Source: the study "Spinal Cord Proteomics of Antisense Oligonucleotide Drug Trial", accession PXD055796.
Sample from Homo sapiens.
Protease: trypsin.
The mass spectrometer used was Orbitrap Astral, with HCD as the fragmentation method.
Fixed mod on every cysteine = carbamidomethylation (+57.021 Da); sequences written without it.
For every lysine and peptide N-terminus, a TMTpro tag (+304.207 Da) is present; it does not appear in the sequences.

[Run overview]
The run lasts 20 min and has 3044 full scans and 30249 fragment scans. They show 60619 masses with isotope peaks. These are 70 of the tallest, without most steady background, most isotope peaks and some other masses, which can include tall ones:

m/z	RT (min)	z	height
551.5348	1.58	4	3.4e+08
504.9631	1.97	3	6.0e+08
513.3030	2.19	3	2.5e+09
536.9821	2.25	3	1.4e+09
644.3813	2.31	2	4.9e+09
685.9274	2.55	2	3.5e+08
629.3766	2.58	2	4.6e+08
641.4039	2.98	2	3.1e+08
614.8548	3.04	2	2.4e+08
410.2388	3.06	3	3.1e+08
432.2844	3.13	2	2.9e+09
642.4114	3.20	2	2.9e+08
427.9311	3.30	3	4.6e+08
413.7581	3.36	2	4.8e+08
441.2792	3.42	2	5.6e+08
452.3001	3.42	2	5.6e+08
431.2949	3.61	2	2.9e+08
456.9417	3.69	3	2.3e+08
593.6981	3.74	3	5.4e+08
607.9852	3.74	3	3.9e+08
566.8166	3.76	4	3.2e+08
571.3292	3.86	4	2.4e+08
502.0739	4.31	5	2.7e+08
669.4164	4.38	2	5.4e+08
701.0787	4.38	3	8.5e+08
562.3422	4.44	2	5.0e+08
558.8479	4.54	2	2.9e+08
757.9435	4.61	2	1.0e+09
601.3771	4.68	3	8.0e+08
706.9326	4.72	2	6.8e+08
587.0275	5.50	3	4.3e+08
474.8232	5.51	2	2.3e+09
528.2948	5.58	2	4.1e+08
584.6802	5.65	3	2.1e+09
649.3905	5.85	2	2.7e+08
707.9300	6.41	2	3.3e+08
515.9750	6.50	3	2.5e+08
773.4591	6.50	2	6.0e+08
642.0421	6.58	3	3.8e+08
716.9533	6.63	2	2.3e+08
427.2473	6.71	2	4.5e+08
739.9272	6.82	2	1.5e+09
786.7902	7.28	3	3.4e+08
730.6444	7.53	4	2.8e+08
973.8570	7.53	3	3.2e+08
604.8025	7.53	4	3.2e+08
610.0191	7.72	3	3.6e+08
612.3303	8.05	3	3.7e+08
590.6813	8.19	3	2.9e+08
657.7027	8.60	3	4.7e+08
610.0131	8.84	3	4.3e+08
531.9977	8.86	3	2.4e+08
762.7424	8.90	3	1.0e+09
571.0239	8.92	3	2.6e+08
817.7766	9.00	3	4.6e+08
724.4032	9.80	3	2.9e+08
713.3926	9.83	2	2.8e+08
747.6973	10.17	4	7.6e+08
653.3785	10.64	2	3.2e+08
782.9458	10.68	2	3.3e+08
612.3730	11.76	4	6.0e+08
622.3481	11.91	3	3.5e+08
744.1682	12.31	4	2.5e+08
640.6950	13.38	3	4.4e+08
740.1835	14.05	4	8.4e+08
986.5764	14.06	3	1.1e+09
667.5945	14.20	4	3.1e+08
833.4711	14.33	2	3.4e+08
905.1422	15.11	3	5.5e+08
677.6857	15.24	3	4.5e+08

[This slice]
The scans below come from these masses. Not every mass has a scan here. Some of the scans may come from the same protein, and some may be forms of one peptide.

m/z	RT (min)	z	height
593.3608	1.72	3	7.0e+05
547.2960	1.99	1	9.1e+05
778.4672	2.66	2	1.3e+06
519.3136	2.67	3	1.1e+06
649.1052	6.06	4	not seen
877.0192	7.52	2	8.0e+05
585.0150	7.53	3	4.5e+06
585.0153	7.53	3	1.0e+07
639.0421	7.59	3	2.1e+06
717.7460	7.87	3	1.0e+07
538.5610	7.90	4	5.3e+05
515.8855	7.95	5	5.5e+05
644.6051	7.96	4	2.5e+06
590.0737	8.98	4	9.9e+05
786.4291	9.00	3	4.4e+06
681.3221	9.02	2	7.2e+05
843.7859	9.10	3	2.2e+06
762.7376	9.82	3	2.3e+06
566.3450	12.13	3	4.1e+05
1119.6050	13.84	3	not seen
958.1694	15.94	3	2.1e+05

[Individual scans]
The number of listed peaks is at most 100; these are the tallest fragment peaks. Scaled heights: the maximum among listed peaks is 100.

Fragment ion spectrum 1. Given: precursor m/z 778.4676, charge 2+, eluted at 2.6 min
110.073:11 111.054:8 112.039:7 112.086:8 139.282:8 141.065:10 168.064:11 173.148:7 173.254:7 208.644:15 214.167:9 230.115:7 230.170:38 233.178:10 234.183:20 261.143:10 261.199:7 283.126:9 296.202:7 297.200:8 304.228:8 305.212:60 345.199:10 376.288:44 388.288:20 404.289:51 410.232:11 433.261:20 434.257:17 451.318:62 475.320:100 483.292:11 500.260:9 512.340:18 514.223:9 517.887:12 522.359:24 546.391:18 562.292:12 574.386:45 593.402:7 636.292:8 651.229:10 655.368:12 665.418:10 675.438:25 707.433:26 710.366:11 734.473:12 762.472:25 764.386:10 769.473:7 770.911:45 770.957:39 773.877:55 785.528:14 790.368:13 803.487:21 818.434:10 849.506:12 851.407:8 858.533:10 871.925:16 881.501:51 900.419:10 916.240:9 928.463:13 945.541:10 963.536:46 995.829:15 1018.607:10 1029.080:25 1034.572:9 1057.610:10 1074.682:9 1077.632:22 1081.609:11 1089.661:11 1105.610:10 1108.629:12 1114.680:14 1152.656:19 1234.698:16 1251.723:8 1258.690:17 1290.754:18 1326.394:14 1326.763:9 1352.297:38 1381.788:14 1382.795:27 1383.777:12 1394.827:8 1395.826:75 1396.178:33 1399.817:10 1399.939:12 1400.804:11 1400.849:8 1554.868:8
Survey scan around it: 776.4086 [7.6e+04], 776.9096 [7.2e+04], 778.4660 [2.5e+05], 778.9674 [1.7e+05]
Peak annotations: 475.32 b2 | 451.32 y1 | 305.21 intact tag | 881.50 y6 | 404.29 b1 | 963.54 b7 | 574.39 b3 | 376.29 a1 | 707.43 y4 | 675.44 b4 | 762.47 b5 | 522.36 y2 | 1152.66 y9 | 546.39 a3 | 849.51 b6 | 734.47 a5 | 1081.61 y8 | 945.54 b7-18 | 1105.61 b9 | 1034.57 b8 | 593.40 y3 | 769.47 precursor-18^2
Candidate: VAVTSSNAAK, 99%
Protein: Dihydropyrimidinase-related protein 5 (DPYSL5, Q9BPU6)

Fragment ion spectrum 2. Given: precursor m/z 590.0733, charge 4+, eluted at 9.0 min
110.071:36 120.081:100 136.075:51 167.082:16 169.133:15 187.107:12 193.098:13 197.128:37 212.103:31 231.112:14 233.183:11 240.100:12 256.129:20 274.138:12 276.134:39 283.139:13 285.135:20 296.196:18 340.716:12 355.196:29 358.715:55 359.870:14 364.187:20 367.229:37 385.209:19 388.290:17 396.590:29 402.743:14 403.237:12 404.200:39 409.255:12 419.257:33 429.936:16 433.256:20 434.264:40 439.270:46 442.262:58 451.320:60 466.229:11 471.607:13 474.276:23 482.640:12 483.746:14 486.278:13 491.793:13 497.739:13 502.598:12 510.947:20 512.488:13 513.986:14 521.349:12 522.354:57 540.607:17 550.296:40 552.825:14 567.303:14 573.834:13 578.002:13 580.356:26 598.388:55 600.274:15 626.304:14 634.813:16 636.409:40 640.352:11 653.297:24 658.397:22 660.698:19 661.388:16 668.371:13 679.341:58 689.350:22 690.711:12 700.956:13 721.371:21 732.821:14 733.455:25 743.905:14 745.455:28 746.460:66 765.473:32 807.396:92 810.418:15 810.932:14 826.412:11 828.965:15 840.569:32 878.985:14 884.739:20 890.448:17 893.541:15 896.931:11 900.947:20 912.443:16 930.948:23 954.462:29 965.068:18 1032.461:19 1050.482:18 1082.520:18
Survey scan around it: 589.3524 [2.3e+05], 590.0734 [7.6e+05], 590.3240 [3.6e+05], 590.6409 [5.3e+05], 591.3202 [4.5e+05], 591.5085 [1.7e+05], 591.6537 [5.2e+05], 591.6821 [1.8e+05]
Peak annotations: 120.08 F immonium | 807.40 b4 | 451.32 y1 | 679.34 b3 | 522.35 y2 | 358.72 y4-17^2 | 550.30 b2 | 636.41 y3 | 367.23 y4^2 | 419.26 b1 | 355.20 internal SVAP | 954.46 b5 | 733.46 y4 | 256.13 internal SVS-18 | 1082.52 b6 | 402.74 y5^2 | 283.14 internal APN | 274.14 internal SVS
Candidate: NMEQFQVSVSVAPNAK, 99%
Protein: Inter-alpha-trypsin inhibitor heavy chain H4 (ITIH4, Q14624)

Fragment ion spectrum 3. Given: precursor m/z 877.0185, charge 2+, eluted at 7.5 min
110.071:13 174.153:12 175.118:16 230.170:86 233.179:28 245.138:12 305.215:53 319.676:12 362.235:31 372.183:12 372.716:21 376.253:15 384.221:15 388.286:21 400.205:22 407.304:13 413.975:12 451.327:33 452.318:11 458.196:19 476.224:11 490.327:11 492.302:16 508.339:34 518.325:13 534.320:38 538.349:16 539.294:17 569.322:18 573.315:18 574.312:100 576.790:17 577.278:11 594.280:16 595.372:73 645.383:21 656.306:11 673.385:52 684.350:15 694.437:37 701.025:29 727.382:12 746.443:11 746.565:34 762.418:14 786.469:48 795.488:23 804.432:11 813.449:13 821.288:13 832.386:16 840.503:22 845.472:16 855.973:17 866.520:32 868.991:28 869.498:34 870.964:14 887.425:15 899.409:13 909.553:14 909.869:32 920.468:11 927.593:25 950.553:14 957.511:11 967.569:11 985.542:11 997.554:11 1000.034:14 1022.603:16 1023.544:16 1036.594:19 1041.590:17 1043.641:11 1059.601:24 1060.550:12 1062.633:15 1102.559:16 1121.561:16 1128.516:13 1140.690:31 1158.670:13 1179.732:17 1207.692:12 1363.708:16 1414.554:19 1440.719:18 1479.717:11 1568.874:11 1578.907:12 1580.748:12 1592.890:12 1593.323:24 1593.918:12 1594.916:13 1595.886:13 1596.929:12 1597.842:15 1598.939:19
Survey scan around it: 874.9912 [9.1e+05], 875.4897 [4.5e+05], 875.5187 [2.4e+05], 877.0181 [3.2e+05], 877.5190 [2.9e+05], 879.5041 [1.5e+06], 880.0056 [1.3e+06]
Peak annotations: 574.31 b3 | 595.37 y3 | 305.22 intact tag | 673.39 b4 | 786.47 b5 | 694.44 y4 | 869.50 b6-18 | 508.34 y2 | 451.33 y1 | 866.52 y6 | 362.24 b1 | 1059.60 b8 | 795.49 y5 | 1179.73 y9 | 1041.59 b8-18 | 1062.63 y8-18 | 950.55 y7-17 | 1158.67 b9 | 967.57 y7 | 490.33 y2-18
Candidate: GPDVLTATVSGK, 99%
Protein: Inter-alpha-trypsin inhibitor heavy chain H4 (ITIH4, Q14624)

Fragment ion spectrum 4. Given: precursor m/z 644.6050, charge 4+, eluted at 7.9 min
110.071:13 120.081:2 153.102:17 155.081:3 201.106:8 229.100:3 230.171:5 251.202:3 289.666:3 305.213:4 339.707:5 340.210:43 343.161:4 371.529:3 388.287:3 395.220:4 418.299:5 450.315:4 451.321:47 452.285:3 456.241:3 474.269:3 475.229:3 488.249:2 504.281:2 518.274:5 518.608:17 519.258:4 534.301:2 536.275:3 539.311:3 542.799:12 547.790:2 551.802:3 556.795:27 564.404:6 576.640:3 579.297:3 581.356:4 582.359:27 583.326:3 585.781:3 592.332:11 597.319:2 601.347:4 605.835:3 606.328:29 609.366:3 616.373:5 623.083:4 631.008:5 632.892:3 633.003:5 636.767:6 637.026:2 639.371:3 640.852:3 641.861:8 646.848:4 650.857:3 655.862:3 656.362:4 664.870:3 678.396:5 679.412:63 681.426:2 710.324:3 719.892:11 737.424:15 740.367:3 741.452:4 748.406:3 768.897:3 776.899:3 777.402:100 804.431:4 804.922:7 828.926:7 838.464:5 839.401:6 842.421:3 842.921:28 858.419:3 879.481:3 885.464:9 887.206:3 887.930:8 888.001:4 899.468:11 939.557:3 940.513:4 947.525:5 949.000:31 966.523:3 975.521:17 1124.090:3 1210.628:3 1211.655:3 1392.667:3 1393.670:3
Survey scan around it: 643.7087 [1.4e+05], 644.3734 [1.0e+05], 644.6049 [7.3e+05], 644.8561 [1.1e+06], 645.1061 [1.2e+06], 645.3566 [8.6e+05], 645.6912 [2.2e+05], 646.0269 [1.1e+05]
Peak annotations: 777.40 b10^2 | 679.41 y3 | 451.32 y1 | 340.21 y3^2 | 949.00 b13^2 | 606.33 b7^2 | 842.92 b11^2 | 582.36 y2 | 556.80 b6^2 | 975.52 b5 | 518.61 b10^3 | 110.07 H immonium | 899.47 b12^2 | 719.89 b9^2 | 201.11 internal PM-28 | 418.30 b1 | 633.00 b13^3 | 838.46 b4 | 947.53 a5 | 343.16 internal VQD | 656.36 b8^2 isotope | 305.21 intact tag | 581.36 b2 | 768.90 b10-17^2 | 655.86 b8^2 | 371.53 b6^3 | 1211.66 b7 | 229.10 internal PM | 597.32 b7-18^2 | 547.79 b6-18^2 | 534.30 y11^3
Candidate: LYEQHHVVQDMLVPMK, 99%
Protein: Delta(24)-sterol reductase (DHCR24, Q15392)

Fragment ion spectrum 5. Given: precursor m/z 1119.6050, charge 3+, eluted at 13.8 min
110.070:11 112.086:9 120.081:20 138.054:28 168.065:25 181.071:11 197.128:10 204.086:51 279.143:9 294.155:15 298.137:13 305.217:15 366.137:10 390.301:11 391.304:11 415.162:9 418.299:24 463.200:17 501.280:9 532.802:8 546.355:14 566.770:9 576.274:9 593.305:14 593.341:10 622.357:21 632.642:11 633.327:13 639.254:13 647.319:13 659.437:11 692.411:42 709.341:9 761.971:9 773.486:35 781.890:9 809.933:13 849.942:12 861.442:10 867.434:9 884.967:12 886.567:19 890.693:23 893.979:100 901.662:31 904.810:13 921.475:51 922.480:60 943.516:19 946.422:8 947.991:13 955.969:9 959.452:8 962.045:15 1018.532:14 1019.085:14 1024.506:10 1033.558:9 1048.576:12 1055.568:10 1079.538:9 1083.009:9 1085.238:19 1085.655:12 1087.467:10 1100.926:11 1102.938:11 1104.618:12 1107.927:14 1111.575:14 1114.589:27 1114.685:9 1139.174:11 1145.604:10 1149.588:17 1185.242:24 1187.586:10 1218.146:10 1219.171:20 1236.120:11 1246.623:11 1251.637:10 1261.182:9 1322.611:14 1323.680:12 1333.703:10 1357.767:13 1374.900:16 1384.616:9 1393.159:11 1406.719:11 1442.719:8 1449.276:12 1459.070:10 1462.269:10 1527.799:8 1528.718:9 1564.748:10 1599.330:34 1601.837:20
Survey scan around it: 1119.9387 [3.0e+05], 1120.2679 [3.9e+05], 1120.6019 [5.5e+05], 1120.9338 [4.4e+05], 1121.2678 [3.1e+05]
Peak annotations: 921.48 y9 | 692.41 y6 | 773.49 b4 | 418.30 b1 | 120.08 F immonium | 886.57 b5 | 1149.59 y11 | 305.22 intact tag | 546.36 b2 | 1104.62 b14^2 | 1236.12 y20^2 | 659.44 b3 | 390.30 a1 | 593.34 y5 | 1564.75 y15 | 112.09 R-17 immonium | 1114.69 b7
Candidate: LQLNIVEMKDENATLDGGDVLFTGR, 90%
Protein: N(G),N(G)-dimethylarginine dimethylaminohydrolase 1 (DDAH1, O94760)

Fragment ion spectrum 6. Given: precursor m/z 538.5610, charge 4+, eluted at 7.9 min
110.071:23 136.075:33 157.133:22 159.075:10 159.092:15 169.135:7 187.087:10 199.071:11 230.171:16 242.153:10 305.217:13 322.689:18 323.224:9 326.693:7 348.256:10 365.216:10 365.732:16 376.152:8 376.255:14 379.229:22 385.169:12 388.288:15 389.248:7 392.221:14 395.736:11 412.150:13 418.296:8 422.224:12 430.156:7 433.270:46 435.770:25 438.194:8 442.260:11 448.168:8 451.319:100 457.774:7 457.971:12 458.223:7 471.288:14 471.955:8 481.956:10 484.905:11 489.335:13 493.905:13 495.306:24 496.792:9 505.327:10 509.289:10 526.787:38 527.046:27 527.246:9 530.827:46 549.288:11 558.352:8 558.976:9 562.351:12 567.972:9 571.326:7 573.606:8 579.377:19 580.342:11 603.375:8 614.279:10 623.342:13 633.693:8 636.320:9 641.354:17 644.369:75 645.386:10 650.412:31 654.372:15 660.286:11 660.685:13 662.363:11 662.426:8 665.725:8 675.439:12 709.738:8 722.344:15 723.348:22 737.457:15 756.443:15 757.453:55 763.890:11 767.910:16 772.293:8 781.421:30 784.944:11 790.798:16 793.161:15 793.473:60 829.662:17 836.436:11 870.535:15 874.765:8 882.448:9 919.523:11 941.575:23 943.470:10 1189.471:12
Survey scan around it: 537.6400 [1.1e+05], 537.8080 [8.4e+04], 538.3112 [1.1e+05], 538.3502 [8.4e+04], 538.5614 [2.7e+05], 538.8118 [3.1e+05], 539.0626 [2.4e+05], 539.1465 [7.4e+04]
Peak annotations: 451.32 y1 | 644.37 b4 | 757.45 b5 | 433.27 b2 | 650.41 y3 | 941.58 b7 | 579.38 y2 | 641.35 y10^2 | 737.46 y4 | 870.54 b6 | 376.26 b1 | 562.35 y2-17 | 549.29 y8^2 | 348.26 a1
Candidate: AGPNLIAIGSSESAQK, 99%
Protein: N(G),N(G)-dimethylarginine dimethylaminohydrolase 1 (DDAH1, O94760)

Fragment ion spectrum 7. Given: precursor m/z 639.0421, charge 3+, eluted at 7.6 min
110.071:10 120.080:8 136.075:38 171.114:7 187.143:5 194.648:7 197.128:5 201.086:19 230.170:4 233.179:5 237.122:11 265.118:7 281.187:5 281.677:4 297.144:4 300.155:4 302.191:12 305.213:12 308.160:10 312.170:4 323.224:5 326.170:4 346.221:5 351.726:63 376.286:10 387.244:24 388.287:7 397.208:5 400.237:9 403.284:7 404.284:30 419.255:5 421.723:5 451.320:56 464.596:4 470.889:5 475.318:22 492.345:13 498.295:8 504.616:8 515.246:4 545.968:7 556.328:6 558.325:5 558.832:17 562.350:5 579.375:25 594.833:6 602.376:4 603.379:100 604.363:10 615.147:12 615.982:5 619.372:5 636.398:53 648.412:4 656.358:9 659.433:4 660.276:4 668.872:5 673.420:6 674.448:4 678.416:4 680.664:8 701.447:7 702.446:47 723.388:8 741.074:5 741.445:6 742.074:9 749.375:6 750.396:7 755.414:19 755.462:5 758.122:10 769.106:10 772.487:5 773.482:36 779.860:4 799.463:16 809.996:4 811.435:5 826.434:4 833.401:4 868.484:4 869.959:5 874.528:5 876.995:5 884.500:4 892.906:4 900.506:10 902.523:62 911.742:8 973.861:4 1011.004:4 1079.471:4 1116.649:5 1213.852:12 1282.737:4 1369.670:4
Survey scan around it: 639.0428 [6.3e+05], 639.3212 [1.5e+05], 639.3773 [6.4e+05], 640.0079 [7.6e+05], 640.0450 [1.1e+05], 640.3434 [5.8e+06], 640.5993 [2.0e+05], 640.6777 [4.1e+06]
Peak annotations: 603.38 b3 | 902.52 b6 | 451.32 y1 | 636.40 y3 | 702.45 b4 | 136.08 Y immonium | 773.48 b5 | 404.28 b1 | 579.38 y2 | 475.32 b2 | 201.09 internal AE | 799.46 y4 | 305.21 intact tag | 237.12 internal TY-28 | 376.29 a1 | 900.51 y5 | 400.24 y4^2 | 504.62 y11^3 | 498.30 y6-18^2 | 265.12 internal TY | 171.11 internal VA | 874.53 a6 | 755.46 b5-18 | 562.35 y2-17 | 1116.65 b8 | 619.37 y3-17 | 674.45 a4 | 300.16 internal VAE | 884.50 b6-18 | 281.68 y2-17^2
Candidate: VAQVAEITYGQK, 99%
Protein: Erlin-2 (ERLIN2, O94905)

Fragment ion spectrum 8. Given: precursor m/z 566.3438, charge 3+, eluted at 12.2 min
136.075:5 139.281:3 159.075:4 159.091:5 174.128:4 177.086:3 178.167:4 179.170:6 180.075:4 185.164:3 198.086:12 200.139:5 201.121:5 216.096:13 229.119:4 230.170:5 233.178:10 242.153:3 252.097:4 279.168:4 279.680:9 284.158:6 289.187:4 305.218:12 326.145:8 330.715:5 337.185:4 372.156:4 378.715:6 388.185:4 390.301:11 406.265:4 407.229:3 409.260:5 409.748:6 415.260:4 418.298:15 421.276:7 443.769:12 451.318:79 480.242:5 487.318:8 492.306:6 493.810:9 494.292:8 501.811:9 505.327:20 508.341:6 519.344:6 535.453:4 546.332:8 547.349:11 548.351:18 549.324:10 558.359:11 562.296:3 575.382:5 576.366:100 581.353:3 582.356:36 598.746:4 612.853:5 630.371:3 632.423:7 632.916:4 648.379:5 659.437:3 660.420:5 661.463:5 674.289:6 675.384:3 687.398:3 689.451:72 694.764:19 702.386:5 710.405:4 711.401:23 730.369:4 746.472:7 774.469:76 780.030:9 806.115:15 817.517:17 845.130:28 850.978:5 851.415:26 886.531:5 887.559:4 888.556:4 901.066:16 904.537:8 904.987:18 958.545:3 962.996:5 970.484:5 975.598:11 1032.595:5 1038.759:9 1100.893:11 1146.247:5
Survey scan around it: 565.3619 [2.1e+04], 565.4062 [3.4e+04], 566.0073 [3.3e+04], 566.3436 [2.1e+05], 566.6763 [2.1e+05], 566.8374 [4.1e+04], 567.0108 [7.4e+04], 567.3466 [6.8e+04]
Peak annotations: 451.32 y1 | 774.47 b4 | 582.36 y2 | 711.40 y3 | 418.30 b1 | 390.30 a1 | 547.35 b2 | 632.42 a3 | 746.47 a4 | 519.34 a2 | 660.42 b3 | 888.56 b5 isotope | 887.56 b5
Candidate: LQ(deam)LNIVEMK, 85% or LQLN(deam)IVEMK, 15%
Positional isomers that this scan does not fully resolve.
Protein: N(G),N(G)-dimethylarginine dimethylaminohydrolase 1 (DDAH1, O94760)

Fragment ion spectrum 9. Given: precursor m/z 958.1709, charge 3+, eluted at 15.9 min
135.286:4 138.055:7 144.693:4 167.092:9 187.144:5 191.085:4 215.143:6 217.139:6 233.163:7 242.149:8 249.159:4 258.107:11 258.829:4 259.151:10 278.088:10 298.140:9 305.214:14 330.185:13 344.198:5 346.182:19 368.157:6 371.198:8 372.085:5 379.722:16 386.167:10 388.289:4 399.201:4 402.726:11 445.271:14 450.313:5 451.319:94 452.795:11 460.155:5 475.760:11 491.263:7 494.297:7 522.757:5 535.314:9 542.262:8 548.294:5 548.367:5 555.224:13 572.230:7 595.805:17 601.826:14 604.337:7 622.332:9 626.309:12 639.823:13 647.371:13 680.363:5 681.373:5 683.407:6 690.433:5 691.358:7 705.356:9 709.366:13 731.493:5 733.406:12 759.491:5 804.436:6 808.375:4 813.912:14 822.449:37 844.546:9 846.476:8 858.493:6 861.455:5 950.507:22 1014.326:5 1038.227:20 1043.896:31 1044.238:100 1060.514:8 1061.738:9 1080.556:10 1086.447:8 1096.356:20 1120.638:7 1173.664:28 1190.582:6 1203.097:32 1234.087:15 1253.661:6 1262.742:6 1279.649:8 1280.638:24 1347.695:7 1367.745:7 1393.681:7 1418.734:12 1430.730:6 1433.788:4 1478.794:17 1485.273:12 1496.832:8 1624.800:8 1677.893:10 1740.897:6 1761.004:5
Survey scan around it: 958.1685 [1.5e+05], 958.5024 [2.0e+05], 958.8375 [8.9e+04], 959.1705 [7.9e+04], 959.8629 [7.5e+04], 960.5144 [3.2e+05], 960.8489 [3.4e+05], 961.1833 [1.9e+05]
Peak annotations: 451.32 y1 | 822.45 b5 | 950.51 b6 | 305.21 intact tag | 709.37 b4 | 386.17 internal QEQ | 622.33 b3 | 535.31 b2 | 846.48 y4 | 604.34 b3-18 | 1393.68 b10 | 691.36 b4-18 | 683.41 y3 | 368.16 internal QEQ-18 | 1190.58 b8-17 | 804.44 b5-18 | 1253.66 y7 | 681.37 a4
Candidate: ETSSLQEQADILYMLYTMK, 99%
Protein: Phosphorylase b kinase regulatory subunit alpha, skeletal muscle isoform (PHKA1, P46020)

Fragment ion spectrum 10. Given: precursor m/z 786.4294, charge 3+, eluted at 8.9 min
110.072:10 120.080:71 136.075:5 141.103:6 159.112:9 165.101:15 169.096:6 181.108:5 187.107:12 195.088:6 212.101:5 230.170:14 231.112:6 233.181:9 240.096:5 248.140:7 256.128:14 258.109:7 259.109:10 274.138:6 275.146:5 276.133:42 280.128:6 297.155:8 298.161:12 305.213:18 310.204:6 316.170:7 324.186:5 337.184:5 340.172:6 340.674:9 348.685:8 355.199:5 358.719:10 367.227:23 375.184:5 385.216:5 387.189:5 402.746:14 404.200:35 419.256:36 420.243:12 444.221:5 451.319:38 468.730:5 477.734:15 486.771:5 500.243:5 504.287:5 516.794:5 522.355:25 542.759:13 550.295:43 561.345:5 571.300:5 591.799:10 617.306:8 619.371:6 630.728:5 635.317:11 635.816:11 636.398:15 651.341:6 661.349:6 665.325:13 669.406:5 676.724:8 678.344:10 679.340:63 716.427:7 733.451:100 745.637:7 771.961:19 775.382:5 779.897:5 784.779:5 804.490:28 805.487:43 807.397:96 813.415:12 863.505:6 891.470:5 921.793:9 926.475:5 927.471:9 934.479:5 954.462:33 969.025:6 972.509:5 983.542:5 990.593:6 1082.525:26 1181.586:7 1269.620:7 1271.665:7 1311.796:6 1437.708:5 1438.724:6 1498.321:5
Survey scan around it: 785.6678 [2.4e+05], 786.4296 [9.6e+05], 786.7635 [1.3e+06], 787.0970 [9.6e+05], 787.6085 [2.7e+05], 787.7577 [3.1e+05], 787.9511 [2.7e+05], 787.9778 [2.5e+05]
The same neutral mass as scan 2, at another charge and at about the same time. Recurring here: scan 2's b5, b6, y1, y2, y3, y4, y4^2 and y5^2.
Peak annotations: 733.45 y4 | 807.40 b4 | 120.08 F immonium | 679.34 b3 | 550.30 b2 | 276.13 internal QF | 451.32 y1 | 419.26 b1 | 954.46 b5 | 804.49 y5 | 1082.53 b6 | 522.36 y2 | 367.23 y4^2 | 305.21 intact tag | 636.40 y3 | 256.13 internal SVS-18 | 402.75 y5^2 | 187.11 internal VS | 358.72 y4-17^2 | 159.11 internal VS-28 | 258.11 internal EQ | 1181.59 b7 | 248.14 internal QF-28 | 716.43 y4-17 | 141.10 internal AP-28 | 274.14 internal SVS | 619.37 y3-17 | 651.34 a3 | 990.59 y7 | 169.10 internal AP | 212.10 internal PN | 1437.71 b10-17 | 240.10 internal EQ-18 | 355.20 internal SVAP | 926.48 a5
Candidate: NMEQFQVSVSVAPNAK, 99%
Protein: Inter-alpha-trypsin inhibitor heavy chain H4 (ITIH4, Q14624)

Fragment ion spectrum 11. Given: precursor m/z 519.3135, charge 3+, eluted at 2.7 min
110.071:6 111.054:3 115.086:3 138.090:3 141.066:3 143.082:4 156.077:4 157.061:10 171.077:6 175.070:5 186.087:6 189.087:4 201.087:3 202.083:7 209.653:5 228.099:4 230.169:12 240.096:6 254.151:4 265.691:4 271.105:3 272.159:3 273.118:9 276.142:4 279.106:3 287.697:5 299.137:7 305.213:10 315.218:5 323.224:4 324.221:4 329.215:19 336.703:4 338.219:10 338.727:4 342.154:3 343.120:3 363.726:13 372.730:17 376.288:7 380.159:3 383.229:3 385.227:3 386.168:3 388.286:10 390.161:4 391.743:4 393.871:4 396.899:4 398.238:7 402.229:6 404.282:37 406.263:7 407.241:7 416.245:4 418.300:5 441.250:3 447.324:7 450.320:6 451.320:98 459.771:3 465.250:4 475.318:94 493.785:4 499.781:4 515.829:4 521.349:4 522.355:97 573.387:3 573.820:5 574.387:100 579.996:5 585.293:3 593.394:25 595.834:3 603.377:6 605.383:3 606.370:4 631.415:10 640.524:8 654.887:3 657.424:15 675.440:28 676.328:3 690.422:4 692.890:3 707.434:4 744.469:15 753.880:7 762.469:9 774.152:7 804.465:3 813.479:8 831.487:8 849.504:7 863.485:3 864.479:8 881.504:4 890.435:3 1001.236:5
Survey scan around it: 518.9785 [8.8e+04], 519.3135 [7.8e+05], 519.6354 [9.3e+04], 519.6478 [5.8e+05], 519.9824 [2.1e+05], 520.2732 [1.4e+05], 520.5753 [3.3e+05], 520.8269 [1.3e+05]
Same neutral mass as scan 1, at another charge and at about the same time. Recurring here: that scan's b4, b5, b6, y1, y2, y3, y4 and y6.
Peak annotations: 574.39 b3 | 451.32 y1 | 522.36 y2 | 475.32 b2 | 404.28 b1 | 675.44 b4 | 593.39 y3 | 657.42 b4-18 | 305.21 intact tag | 157.06 internal SS-18 | 762.47 b5 | 273.12 internal SNA | 831.49 b6-18 | 864.48 y6-17 | 376.29 a1 | 849.50 b6 | 447.32 a2 | 202.08 internal SN | 171.08 internal TS-18 | 186.09 internal NA | 175.07 internal SS | 189.09 internal TS | 143.08 internal AA | 881.50 y6 | 254.15 internal AVT-18 | 707.43 y4 | 390.16 internal TSSN | 863.49 y6-18 | 272.16 internal AVT | 441.25 y6^2 | 115.09 internal AA-28
Candidate: VAVTSSNAAK, 99%
Protein: Dihydropyrimidinase-related protein 5 (DPYSL5, Q9BPU6)

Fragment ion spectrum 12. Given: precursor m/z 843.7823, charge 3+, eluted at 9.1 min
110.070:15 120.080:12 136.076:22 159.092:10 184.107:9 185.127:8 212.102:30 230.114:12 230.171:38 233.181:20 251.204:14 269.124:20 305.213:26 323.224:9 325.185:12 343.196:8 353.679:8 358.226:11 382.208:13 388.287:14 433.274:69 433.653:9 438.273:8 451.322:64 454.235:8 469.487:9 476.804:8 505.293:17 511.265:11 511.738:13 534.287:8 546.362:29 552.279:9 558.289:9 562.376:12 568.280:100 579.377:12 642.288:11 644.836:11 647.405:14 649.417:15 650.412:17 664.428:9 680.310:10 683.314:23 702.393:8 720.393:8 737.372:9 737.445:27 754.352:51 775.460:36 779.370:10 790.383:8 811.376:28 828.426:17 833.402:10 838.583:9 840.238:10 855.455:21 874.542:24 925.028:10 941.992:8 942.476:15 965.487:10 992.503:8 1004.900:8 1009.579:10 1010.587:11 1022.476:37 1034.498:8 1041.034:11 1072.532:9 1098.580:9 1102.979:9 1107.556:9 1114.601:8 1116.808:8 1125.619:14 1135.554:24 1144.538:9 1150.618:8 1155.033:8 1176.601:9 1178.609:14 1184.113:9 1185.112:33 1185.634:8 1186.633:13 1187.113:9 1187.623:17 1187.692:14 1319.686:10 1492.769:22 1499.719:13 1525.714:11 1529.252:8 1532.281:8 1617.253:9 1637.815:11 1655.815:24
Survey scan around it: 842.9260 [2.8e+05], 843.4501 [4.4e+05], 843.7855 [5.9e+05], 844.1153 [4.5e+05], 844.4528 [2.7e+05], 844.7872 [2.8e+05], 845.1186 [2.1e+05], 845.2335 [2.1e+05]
Compared with scan 6, this peptide measures about 378.11 Da heavier. Recurring here: that scan's y1, y2, y3 and y4. Moved by the same mass: scan 6's b1 to 754.35 (b4 here), b2 to 811.38 (b5 here), b4 to 1022.48 (b7 here), b5 to 1135.55 (b8 here), b7 to 1319.69 (b10 here).
Peak annotations: 451.32 y1 | 754.35 b4 | 1022.48 b7 | 811.38 b5 | 737.45 y4 | 305.21 intact tag | 1135.55 b8 | 683.31 b3 | 650.41 y3 | 579.38 y2 | 1319.69 b10 | 1107.56 a8 | 552.28 b2
Candidate: CSMAGPNLIAIGSSESAQK, 99%
Protein: N(G),N(G)-dimethylarginine dimethylaminohydrolase 1 (DDAH1, O94760)

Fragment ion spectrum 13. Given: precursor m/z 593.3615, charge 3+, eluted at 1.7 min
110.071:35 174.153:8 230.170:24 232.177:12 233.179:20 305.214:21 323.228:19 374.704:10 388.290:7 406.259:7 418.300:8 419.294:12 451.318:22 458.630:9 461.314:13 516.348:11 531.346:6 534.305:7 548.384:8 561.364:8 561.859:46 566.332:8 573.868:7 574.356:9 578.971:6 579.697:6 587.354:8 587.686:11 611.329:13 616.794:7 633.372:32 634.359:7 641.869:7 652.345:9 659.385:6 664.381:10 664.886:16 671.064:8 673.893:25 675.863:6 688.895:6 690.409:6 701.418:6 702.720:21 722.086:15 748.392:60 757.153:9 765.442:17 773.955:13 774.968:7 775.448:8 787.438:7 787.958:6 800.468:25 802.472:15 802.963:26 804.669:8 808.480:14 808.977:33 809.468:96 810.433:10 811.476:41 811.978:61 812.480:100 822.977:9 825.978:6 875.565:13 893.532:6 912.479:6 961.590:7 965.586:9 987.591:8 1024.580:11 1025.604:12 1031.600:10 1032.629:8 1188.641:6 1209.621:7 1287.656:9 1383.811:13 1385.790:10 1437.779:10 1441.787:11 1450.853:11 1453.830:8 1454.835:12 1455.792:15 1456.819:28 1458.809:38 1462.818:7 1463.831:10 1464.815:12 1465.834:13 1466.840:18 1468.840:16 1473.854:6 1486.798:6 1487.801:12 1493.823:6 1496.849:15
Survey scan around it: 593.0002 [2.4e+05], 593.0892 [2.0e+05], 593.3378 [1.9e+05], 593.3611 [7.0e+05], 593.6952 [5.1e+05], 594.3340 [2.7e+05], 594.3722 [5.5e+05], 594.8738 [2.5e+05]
Peak annotations: 748.39 b4 | 633.37 b3 | 451.32 y1 | 305.21 intact tag | 461.31 b1 | 587.69 precursor-17^3 | 664.38 b6^2 | 374.70 b4^2 | 587.35 precursor-18^3 | 659.39 y6^2
Candidate: RGDDFKK, 75%
Protein: UBX domain-containing protein 4 (UBXN4, Q92575), if the peptide is right

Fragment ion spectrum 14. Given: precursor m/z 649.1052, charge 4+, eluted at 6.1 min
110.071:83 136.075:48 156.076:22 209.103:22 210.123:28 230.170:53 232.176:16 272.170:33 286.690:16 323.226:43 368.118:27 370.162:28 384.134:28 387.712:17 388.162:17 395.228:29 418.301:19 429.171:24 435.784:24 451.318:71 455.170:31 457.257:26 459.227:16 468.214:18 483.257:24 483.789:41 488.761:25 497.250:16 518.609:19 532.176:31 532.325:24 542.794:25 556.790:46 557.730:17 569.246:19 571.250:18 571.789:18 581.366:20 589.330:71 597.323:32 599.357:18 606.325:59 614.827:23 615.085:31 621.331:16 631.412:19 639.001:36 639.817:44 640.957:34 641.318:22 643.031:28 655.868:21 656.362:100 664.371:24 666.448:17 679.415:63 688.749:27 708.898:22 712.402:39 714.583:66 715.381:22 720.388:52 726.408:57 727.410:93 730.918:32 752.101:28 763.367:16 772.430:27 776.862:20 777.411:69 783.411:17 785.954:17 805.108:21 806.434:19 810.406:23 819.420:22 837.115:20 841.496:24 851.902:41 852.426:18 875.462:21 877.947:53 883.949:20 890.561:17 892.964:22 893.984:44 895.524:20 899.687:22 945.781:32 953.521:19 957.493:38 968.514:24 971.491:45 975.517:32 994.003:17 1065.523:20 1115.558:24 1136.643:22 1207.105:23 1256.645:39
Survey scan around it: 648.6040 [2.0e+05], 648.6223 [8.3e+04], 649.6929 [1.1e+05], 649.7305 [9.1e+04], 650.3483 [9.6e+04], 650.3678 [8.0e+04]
Peak annotations: 110.07 H immonium | 451.32 y1 | 777.41 b10^2 | 679.42 y3 | 606.33 b7^2 | 136.08 Y immonium | 556.79 b6^2 | 957.49 b5-18 | 975.52 b5 | 597.32 b7-18^2 | 655.87 b8^2 | 581.37 b2 | 518.61 b10^3 | 418.30 b1
Candidate: LYEQHHVVQDM(ox)LVPMK via the M+2 peak, 98%
Protein: Delta(24)-sterol reductase (DHCR24, Q15392)

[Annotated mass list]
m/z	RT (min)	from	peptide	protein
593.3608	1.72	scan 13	RGDDFKK (uncertain)	UBXN4, if the peptide is right
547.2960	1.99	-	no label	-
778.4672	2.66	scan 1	VAVTSSNAAK	DPYSL5
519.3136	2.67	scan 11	VAVTSSNAAK	DPYSL5
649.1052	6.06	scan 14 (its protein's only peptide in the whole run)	LYEQHHVVQDM(ox)LVPMK via the M+2 peak	DHCR24 (rests on one peptide)
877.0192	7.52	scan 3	GPDVLTATVSGK	ITIH4
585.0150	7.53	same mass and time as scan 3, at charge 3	GPDVLTATVSGK	ITIH4
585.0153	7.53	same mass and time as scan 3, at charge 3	GPDVLTATVSGK	ITIH4
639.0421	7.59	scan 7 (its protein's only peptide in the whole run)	VAQVAEITYGQK	ERLIN2 (rests on one peptide)
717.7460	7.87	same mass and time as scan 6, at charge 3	AGPNLIAIGSSESAQK	DDAH1
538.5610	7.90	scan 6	AGPNLIAIGSSESAQK	DDAH1
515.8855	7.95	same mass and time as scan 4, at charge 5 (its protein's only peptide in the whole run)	LYEQHHVVQDMLVPMK	DHCR24 (rests on one peptide)
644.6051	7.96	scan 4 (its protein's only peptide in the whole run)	LYEQHHVVQDMLVPMK	DHCR24 (rests on one peptide)
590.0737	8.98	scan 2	NMEQFQVSVSVAPNAK	ITIH4
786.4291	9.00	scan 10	NMEQFQVSVSVAPNAK	ITIH4
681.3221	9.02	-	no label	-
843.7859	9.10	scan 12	CSMAGPNLIAIGSSESAQK	DDAH1
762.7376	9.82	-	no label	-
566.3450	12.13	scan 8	LQ(deam)LNIVEMK (site uncertain)	DDAH1
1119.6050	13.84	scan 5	LQLNIVEMKDENATLDGGDVLFTGR	DDAH1
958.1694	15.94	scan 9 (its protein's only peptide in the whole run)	ETSSLQEQADILYMLYTMK	PHKA1 (rests on one peptide)

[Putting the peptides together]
- Scans 2, 3 and 10: 2 peptides of Inter-alpha-trypsin inhibitor heavy chain H4 (ITIH4, Q14624). These scans cover residues 124-139 and 501-512 of its 930 residues.
- Scans 5, 6, 8 and 12: 4 peptides of N(G),N(G)-dimethylarginine dimethylaminohydrolase 1 (DDAH1, O94760). These scans cover residues 112-136 and 178-196 of its 285 residues.